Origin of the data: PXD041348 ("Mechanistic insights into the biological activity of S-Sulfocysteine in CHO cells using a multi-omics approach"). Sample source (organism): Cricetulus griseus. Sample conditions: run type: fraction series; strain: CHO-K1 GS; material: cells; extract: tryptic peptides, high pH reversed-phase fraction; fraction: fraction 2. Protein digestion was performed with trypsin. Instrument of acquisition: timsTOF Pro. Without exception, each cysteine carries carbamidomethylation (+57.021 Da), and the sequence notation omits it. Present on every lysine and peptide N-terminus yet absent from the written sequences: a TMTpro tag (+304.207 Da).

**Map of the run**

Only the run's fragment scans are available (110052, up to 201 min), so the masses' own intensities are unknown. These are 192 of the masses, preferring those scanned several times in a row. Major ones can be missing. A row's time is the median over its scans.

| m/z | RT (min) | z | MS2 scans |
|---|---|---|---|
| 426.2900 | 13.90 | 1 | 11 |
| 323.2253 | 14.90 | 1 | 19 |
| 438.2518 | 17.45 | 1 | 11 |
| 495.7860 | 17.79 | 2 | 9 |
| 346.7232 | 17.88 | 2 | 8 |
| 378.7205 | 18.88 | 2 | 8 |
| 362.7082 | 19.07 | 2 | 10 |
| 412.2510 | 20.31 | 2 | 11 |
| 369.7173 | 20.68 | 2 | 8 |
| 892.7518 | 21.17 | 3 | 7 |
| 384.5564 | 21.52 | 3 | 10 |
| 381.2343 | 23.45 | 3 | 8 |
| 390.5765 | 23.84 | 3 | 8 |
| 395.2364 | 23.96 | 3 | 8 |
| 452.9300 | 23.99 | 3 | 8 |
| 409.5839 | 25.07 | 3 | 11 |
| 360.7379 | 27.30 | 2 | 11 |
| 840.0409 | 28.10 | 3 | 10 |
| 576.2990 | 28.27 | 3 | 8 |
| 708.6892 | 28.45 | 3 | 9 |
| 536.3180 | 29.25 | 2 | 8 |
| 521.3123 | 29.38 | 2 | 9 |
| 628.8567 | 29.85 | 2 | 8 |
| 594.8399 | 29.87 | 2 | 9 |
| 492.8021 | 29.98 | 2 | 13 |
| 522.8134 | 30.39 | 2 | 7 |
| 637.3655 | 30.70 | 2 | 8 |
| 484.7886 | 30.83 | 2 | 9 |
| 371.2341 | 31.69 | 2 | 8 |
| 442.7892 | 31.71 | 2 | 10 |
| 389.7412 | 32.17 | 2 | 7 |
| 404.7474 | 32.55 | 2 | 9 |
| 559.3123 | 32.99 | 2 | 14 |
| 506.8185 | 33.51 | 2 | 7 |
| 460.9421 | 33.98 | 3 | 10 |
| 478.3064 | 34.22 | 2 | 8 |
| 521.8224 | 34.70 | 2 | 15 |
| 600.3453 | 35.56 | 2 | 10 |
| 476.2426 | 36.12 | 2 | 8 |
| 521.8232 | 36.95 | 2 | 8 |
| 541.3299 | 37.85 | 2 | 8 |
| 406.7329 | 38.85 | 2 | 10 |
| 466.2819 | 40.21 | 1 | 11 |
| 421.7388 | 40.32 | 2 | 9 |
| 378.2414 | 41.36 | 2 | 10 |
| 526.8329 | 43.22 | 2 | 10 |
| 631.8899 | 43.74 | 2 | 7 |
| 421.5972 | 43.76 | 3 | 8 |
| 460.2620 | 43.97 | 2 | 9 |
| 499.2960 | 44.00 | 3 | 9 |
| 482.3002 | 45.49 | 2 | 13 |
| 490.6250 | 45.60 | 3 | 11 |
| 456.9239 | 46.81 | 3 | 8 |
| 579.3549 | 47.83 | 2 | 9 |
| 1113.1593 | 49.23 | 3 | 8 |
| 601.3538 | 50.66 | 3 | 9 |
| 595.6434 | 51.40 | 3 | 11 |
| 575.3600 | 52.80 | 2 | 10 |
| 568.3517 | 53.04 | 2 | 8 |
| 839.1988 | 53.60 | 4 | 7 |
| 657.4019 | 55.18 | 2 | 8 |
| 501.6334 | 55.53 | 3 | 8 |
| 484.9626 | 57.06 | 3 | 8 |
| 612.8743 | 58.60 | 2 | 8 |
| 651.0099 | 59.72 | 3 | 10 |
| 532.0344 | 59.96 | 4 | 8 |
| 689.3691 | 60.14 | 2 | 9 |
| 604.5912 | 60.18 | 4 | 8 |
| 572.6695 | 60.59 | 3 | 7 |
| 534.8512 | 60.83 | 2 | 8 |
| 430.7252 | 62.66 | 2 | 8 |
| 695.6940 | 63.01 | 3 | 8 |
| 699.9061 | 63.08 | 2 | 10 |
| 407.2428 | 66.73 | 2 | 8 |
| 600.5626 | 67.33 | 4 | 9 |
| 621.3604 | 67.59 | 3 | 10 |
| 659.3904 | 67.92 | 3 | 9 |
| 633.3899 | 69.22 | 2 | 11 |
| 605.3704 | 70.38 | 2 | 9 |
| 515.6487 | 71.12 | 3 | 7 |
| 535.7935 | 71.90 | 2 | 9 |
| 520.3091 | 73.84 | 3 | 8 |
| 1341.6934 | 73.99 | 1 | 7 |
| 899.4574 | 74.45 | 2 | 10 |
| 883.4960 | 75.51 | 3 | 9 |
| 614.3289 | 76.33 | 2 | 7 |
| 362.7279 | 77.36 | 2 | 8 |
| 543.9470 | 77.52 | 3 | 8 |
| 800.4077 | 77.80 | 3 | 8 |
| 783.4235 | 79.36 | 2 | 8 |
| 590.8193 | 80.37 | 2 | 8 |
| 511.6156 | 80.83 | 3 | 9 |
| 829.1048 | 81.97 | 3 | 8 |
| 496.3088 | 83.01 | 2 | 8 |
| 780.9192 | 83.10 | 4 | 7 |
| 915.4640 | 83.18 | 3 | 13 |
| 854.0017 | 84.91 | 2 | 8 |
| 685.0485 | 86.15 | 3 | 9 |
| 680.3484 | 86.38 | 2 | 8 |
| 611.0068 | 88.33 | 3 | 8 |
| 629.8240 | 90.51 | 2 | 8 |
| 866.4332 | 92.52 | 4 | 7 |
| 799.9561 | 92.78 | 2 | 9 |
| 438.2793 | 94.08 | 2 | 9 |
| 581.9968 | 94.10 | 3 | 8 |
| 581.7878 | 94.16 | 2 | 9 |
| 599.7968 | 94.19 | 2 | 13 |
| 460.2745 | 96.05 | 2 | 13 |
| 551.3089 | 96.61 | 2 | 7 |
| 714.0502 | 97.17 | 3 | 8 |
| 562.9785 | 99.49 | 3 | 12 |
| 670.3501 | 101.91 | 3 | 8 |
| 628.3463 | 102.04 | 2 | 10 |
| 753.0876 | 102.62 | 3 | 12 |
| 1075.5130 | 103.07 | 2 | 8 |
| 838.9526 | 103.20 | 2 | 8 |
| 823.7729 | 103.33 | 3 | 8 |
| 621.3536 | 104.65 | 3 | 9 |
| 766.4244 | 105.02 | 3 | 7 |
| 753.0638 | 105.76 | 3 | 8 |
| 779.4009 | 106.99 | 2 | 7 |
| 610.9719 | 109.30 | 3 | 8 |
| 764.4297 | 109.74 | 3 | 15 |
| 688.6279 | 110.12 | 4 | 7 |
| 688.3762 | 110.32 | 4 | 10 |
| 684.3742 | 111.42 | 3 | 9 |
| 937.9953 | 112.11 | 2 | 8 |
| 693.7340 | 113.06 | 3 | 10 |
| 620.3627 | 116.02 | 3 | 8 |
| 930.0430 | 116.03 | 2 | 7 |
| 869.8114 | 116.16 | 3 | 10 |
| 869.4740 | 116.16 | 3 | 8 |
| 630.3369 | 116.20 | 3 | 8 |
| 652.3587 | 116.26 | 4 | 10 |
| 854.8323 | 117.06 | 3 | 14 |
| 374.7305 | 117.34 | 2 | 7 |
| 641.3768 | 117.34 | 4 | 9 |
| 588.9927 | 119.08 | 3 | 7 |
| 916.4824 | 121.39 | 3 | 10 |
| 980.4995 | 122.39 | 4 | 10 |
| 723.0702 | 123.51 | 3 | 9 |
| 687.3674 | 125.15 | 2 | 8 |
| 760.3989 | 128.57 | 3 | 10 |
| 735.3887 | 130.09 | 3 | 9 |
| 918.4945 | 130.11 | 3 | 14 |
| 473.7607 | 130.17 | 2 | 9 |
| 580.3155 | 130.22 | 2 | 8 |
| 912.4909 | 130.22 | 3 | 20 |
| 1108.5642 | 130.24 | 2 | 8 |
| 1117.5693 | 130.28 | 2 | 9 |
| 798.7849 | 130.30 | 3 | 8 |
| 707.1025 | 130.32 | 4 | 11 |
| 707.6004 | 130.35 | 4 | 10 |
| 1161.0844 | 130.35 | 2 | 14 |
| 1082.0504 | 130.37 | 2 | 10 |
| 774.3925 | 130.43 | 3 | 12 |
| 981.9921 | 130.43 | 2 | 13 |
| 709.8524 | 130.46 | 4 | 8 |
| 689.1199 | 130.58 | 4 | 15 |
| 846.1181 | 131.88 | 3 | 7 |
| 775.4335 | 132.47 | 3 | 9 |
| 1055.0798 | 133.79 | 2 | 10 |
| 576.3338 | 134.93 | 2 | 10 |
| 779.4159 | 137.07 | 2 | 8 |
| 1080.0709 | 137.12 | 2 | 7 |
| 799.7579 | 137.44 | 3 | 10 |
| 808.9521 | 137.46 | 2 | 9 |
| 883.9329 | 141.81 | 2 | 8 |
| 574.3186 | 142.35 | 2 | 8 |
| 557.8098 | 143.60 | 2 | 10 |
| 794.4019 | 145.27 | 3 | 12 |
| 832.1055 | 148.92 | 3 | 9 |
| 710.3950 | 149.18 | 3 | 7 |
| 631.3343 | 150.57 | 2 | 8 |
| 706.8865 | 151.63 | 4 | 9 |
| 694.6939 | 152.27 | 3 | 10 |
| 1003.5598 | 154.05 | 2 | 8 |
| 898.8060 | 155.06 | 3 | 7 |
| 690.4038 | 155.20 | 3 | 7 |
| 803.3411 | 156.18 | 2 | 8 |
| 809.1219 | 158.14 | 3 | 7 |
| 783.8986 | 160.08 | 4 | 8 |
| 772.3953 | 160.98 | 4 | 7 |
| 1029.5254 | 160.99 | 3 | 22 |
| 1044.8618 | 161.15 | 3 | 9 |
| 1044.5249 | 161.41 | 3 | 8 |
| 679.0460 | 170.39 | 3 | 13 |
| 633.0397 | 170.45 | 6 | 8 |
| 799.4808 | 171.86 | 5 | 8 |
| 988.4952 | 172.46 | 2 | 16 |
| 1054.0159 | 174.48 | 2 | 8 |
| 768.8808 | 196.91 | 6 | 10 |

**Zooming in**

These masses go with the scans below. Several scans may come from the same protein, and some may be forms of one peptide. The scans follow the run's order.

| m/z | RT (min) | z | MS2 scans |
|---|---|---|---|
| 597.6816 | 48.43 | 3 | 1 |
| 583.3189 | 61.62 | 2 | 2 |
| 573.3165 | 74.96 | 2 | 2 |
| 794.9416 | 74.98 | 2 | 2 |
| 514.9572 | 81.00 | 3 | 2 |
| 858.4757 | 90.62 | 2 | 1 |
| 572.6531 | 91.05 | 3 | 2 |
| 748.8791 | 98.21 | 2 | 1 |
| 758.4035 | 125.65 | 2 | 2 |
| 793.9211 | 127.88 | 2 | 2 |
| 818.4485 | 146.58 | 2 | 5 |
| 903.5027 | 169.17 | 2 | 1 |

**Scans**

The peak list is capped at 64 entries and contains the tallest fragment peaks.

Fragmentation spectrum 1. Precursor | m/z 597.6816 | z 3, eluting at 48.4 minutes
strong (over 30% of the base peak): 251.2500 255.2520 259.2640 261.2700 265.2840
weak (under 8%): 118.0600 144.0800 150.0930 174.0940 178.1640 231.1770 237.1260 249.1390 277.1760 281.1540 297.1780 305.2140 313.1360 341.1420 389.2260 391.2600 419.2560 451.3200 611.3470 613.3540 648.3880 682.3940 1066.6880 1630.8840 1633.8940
Explained peaks: y1 = 451.3200, y2 = 611.3470, y3 = 682.3940, b1 = 419.2560, a1 = 391.2600, tag ion = 305.2140
Proposed sequence: NKEEACK
Confidence: fair

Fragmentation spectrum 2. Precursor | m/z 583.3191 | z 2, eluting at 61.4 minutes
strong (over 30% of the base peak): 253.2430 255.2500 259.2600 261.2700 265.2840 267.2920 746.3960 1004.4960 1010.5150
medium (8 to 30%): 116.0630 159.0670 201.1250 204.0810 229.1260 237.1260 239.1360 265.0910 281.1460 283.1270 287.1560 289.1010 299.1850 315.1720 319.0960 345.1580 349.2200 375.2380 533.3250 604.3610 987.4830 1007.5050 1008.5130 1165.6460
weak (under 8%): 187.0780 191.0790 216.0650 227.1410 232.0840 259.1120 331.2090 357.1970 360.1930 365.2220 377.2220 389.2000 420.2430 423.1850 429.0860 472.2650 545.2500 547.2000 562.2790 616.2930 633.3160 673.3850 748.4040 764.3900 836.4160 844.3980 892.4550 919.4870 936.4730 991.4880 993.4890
Explained peaks: y3 = 331.2090, y5 = 562.2790, y6 = 633.3160, y7 = 746.3960, b1 = 420.2430, b2 = 533.3250, b3 = 604.3610, b4 = 764.3900, b6 = 892.4550, y5-NH3 = 545.2500, y6-NH3 = 616.2930
Proposed sequence: DLACAGVR
Confidence: fair

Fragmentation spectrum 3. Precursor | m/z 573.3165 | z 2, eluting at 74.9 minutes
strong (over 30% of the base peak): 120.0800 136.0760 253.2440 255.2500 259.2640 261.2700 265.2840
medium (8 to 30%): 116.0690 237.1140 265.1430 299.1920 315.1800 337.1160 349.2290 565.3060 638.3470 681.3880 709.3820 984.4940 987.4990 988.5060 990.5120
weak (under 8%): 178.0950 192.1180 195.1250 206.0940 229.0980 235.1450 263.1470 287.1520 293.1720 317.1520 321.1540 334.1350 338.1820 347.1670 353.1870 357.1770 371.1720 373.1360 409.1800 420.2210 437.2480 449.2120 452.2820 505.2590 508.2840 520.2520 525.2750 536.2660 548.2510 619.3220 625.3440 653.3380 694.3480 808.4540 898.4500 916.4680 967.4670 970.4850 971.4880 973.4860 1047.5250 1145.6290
Explained peaks: y2 = 338.1820, y3 = 437.2480, y4 = 508.2840, y5 = 565.3060, y6 = 694.3480, b1 = 452.2820, b3 = 638.3470, b4 = 709.3820, b5 = 808.4540, y2-NH3 = 321.1540, y3-NH3 = 420.2210, a4 = 681.3880, parent = 1145.6290, int EGAV = 357.1770, imm F = 120.0800, imm Y = 136.0760
Proposed sequence: FEGAVYR
Confidence: firm

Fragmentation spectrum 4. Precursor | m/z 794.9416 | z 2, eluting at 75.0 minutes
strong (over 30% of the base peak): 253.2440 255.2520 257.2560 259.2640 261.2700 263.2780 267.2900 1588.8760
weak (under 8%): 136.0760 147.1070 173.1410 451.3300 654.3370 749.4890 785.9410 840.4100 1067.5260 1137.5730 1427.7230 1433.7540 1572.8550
Explained peaks: y4 = 749.4890, b3 = 654.3370, b5 = 840.4100, b7 = 1067.5260, parent-H2O++ = 785.9410, parent = 1588.8760, imm Y = 136.0760
Proposed sequence: GYEGENLAK
Confidence: good

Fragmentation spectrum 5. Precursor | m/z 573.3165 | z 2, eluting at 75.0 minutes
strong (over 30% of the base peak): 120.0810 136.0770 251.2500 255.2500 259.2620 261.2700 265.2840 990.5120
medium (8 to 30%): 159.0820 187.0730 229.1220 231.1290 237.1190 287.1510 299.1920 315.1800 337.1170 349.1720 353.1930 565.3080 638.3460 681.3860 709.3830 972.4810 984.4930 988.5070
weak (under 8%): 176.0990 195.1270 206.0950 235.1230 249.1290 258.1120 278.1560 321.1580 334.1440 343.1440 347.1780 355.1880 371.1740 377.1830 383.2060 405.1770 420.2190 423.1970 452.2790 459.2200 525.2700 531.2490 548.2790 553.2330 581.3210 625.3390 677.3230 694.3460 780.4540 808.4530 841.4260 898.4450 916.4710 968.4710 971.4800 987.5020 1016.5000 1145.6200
Same precursor as scan 3 and at about the same time. The peaks in common include scan 3's b1, b3, b4, b5, y5 and y6.
Explained peaks: y5 = 565.3080, y6 = 694.3460, b1 = 452.2790, b2 = 581.3210, b3 = 638.3460, b4 = 709.3830, b5 = 808.4530, y2-NH3 = 321.1580, y3-NH3 = 420.2190, y5-NH3 = 548.2790, y6-NH3 = 677.3230, a4 = 681.3860, a5 = 780.4540, parent = 1145.6200, imm F = 120.0810, imm Y = 136.0770
Proposed sequence: FEGAVYR
Confidence: firm

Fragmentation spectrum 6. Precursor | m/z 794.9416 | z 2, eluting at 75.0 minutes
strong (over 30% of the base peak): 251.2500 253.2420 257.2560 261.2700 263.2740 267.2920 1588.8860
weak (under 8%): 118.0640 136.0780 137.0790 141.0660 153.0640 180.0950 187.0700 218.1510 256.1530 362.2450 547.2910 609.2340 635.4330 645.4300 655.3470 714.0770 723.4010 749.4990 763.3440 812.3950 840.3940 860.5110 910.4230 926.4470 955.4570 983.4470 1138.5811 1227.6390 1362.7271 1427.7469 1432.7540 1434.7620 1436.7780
Explained peaks: y3 = 635.4330, y8 = 1227.6390, b5 = 840.3940, y5-H2O = 860.5110
Proposed sequence: GYEGENLAK
Confidence: good

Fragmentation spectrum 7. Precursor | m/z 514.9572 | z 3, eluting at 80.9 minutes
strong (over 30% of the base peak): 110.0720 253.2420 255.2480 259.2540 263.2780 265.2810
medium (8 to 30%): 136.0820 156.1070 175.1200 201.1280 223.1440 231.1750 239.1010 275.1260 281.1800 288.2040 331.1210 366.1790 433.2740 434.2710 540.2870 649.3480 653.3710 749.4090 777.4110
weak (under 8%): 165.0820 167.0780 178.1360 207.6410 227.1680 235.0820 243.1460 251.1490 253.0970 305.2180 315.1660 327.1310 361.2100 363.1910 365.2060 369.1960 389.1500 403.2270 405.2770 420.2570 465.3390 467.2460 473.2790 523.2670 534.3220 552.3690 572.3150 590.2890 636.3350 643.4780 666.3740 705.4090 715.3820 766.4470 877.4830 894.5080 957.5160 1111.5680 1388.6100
Explained peaks: y1 = 175.1200, y2 = 288.2040, y3 = 403.2270, y4 = 540.2870, y5 = 653.3710, y6 = 766.4470, y7 = 894.5080, b1 = 433.2740, b2 = 534.3220, b3 = 649.3480, b4 = 777.4110, y4-NH3 = 523.2670, y5-NH3 = 636.3350, y7-NH3 = 877.4830, a1 = 405.2770, a4 = 749.4090, int LHD = 366.1790, imm H = 110.0720
Proposed sequence: QTDQILHDIR
Confidence: firm

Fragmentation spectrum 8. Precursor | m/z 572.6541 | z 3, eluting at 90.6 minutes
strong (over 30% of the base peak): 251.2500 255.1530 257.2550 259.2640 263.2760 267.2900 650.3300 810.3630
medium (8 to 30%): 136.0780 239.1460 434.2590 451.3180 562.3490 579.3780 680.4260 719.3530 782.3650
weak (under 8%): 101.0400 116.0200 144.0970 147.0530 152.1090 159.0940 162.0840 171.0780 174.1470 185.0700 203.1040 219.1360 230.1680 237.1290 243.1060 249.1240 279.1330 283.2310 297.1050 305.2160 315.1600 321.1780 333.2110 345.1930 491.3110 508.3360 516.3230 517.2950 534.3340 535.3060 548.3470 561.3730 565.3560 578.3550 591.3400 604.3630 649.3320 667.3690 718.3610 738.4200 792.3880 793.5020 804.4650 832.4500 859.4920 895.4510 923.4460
Explained peaks: y1 = 451.3180, y2 = 579.3780, y3 = 680.4260, y4 = 793.5020, b1 = 434.2590, b2 = 535.3060, b3 = 650.3300, b4 = 810.3630, b5 = 923.4460, y2-NH3 = 562.3490, b2-H2O = 517.2950, a4 = 782.3650, a5 = 895.4510, tag ion = 305.2160
Proposed sequence: ETDCLLTQK
Confidence: good
Close rivals: ETDCLITQK (speculative)

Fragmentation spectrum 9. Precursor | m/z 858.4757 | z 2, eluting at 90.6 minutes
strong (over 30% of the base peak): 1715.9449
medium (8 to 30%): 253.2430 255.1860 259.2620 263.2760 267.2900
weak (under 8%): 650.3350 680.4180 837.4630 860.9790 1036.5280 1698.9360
Explained peaks: y3 = 680.4180, b3 = 650.3350, b6 = 1036.5280, parent = 1715.9449
Proposed sequence: ETDCLLTQK
Confidence: fair
Close rivals: ETDCLITQK (speculative)

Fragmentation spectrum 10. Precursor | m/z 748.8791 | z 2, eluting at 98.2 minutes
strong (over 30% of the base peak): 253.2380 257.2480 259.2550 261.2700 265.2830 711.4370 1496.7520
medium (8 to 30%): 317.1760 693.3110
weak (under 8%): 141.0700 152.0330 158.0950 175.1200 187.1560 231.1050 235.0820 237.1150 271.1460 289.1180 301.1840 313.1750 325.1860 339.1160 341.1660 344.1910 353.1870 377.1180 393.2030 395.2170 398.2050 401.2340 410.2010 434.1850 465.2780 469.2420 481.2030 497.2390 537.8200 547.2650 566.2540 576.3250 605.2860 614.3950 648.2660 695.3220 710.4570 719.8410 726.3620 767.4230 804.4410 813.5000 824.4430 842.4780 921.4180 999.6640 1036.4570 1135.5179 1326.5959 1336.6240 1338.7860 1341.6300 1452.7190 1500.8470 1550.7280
Explained peaks: y1 = 175.1200, y5 = 693.3110, y7 = 921.4180, y8 = 1036.4570, y9 = 1135.5179, b3 = 576.3250, b5 = 804.4410, y1-NH3 = 158.0950, parent = 1496.7520
Proposed sequence: GVDLDACTWR
Confidence: tentative

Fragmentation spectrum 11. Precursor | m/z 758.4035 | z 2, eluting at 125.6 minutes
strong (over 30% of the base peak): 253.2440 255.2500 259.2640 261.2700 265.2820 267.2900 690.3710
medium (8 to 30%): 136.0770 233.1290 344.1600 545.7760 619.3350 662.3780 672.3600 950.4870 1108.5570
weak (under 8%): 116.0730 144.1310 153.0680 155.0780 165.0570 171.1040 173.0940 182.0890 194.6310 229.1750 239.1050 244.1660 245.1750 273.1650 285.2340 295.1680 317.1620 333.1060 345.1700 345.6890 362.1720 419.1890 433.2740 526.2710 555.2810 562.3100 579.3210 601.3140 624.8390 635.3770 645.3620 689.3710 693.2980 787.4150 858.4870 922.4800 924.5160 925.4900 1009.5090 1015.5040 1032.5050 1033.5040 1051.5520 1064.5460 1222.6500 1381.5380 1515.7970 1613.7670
Explained peaks: y2 = 295.1680, b1 = 433.2740, b2 = 562.3100, b3 = 619.3350, b4 = 690.3710, b5 = 787.4150, b6 = 950.4870, b7 = 1051.5520, b8 = 1108.5570, b4-H2O = 672.3600, a4 = 662.3780, parent = 1515.7970, int PYT-H2O = 344.1600, int PYT = 362.1720, int PYTG = 419.1890, int PYTGIL = 645.3620, imm Y = 136.0770
Proposed sequence: QEGAPYTGILY
Confidence: firm

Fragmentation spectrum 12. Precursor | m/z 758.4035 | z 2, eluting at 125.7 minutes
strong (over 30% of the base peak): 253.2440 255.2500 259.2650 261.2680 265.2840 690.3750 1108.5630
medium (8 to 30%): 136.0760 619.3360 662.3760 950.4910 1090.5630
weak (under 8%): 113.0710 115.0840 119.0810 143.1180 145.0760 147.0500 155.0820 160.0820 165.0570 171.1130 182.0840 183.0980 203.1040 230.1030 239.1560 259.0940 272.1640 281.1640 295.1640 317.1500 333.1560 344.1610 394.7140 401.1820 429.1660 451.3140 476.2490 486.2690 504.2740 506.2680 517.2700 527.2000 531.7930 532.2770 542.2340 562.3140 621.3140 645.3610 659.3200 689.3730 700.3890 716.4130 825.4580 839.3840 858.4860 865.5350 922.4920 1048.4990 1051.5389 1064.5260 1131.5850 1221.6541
Same precursor as scan 11 and at about the same time. Recurring here: that scan's b2, b3, b4, b6, b7, b8 and y2.
Explained peaks: y1 = 182.0840, y2 = 295.1640, b2 = 562.3140, b3 = 619.3360, b4 = 690.3750, b6 = 950.4910, b7 = 1051.5389, b8 = 1108.5630, b9 = 1221.6541, b8-H2O = 1090.5630, a4 = 662.3760, a6 = 922.4920, int PYTGI = 532.2770, int PYTGIL = 645.3610, imm Y = 136.0760
Proposed sequence: QEGAPYTGILY
Confidence: firm

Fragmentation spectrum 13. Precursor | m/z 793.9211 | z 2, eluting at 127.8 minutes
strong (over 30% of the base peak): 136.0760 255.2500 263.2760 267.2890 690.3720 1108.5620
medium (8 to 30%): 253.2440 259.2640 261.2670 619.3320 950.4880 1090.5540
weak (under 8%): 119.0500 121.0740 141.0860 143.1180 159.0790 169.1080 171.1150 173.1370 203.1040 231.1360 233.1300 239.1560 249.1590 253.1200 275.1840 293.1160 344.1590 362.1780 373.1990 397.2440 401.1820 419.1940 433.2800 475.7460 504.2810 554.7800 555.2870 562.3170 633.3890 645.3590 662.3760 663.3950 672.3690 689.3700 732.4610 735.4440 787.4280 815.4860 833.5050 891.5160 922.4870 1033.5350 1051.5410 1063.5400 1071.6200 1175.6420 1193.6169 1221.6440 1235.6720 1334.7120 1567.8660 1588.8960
Relative to scan 11, this peptide measures about 71.04 Da heavier. The peaks in common include that scan's b1, b2, b3, b4, b5, b6, b7 and b8.
Explained peaks: y2 = 253.1200, b1 = 433.2800, b2 = 562.3170, b3 = 619.3320, b4 = 690.3720, b5 = 787.4280, b6 = 950.4880, b7 = 1051.5410, b8 = 1108.5620, b9 = 1221.6440, b10 = 1334.7120, b4-H2O = 672.3690, b7-H2O = 1033.5350, b8-H2O = 1090.5540, a4 = 662.3760, int GI-CO = 143.1180, int GI = 171.1150, int PYTG = 419.1940, int PYTGIL = 645.3590, imm Y = 136.0760
Proposed sequence: QEGAPYTGILYA
Confidence: firm

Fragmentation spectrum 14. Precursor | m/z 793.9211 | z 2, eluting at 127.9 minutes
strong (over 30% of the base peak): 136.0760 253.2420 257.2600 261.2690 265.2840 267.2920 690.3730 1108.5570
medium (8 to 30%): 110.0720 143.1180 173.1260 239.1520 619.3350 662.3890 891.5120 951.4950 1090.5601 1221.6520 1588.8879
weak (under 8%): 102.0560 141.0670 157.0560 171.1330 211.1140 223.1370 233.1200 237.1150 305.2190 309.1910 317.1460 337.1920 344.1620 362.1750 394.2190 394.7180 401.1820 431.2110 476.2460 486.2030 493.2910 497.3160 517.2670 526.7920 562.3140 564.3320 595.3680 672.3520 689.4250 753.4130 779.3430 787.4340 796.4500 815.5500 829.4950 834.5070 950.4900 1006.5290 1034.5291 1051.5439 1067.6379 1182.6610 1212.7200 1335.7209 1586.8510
The same precursor as scan 13 and at about the same time. The peaks in common include scan 13's b2, b3, b4, b5, b6, b7, b8 and b9.
Explained peaks: b2 = 562.3140, b3 = 619.3350, b4 = 690.3730, b5 = 787.4340, b6 = 950.4900, b7 = 1051.5439, b8 = 1108.5570, b9 = 1221.6520, b8-H2O = 1090.5601, imm E = 102.0560, imm Y = 136.0760
Proposed sequence: QEGAPYTGILYA
Confidence: firm

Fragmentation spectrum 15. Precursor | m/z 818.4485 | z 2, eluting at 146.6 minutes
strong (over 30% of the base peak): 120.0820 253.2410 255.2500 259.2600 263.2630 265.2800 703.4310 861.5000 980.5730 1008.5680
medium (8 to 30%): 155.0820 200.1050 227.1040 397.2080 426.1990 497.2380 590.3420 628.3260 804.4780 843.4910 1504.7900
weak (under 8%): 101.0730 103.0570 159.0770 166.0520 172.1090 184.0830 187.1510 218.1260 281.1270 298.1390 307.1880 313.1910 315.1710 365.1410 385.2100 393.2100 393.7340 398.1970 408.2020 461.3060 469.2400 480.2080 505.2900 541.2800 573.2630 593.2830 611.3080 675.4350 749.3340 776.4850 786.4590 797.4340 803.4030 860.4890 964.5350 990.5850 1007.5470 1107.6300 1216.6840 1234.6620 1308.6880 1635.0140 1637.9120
Explained peaks: y6 = 628.3260, b2 = 461.3060, b3 = 590.3420, b4 = 703.4310, b5 = 804.4780, b6 = 861.5000, b7 = 1008.5680, b9 = 1234.6620, b12 = 1504.7900, y4-NH3 = 385.2100, y6-NH3 = 611.3080, b6-H2O = 843.4910, a4 = 675.4350, a5 = 776.4850, a7 = 980.5730, int TG = 159.0770, int AQ-CO = 172.1090, int AQ = 200.1050, int PE = 227.1040, int PEA = 298.1390, int PEAQ = 426.1990, int PEAQA = 497.2380, imm F = 120.0820
Proposed sequence: GVEITGFPEAQAL
Confidence: firm

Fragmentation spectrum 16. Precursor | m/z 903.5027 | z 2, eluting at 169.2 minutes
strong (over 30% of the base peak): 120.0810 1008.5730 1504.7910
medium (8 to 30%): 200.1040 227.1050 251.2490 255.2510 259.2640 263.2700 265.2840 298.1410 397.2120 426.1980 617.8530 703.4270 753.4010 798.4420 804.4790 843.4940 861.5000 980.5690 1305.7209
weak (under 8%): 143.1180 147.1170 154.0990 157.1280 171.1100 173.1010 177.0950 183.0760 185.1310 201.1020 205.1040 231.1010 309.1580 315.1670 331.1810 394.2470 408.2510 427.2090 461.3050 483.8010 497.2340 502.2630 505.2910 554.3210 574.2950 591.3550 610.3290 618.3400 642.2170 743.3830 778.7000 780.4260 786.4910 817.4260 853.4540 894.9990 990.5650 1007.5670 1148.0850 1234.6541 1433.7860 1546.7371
Relative to scan 15, the neutral mass is about 170.11 Da heavier. Recurring here: scan 15's b2, b4, b5, b6, b7, b9 and b12. Moved by the same mass: that scan's y6 to 798.4420 (y8 here).
Explained peaks: y8 = 798.4420, b2 = 461.3050, b4 = 703.4270, b5 = 804.4790, b6 = 861.5000, b7 = 1008.5730, b9 = 1234.6541, b10 = 1305.7209, b11 = 1433.7860, b12 = 1504.7910, y8-H2O = 780.4260, b6-H2O = 843.4940, b7-H2O = 990.5650, a7 = 980.5690, parent-NH3++ = 894.9990, int AQ = 200.1040, int PE = 227.1050, int PEA = 298.1410, int PEAQ = 426.1980, int PEAQA = 497.2340, imm F = 120.0810
Proposed sequence: GVEITGFPEAQALGL
Confidence: firm

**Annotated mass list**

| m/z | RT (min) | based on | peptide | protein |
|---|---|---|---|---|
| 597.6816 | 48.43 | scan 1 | NKEEACK (uncertain) | Gart, if the peptide is right |
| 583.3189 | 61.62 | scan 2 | DLACAGVR (uncertain) | Gart, if the peptide is right |
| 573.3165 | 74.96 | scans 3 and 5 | FEGAVYR | Gart |
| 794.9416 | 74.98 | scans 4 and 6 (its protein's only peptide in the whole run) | GYEGENLAK | Dgka (rests on one peptide) |
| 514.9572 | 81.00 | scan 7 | QTDQILHDIR | Gart |
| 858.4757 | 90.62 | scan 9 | ETDCLLTQK (I or L uncertain) | Papola |
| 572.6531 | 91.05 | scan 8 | ETDCLLTQK | Papola |
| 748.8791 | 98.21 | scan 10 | GVDLDACTWR (uncertain) | Gart, if the peptide is right |
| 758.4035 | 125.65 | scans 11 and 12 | QEGAPYTGILY | Gart |
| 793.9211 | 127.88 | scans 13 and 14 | QEGAPYTGILYA | Gart |
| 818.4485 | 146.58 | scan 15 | GVEITGFPEAQAL | Gart |
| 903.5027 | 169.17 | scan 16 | GVEITGFPEAQALGL | Gart |

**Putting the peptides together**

- Scans 3, 5, 7, 11, 12, 13, 14, 15 and 16: 6 peptides of Trifunctional purine biosynthetic protein adenosine-3 (Gart, G3GT56). These scans cover residues 264-275, 351-365, 412-418 and 745-754 of its 1010 residues. Scans 1, 2 and 10 may belong here too.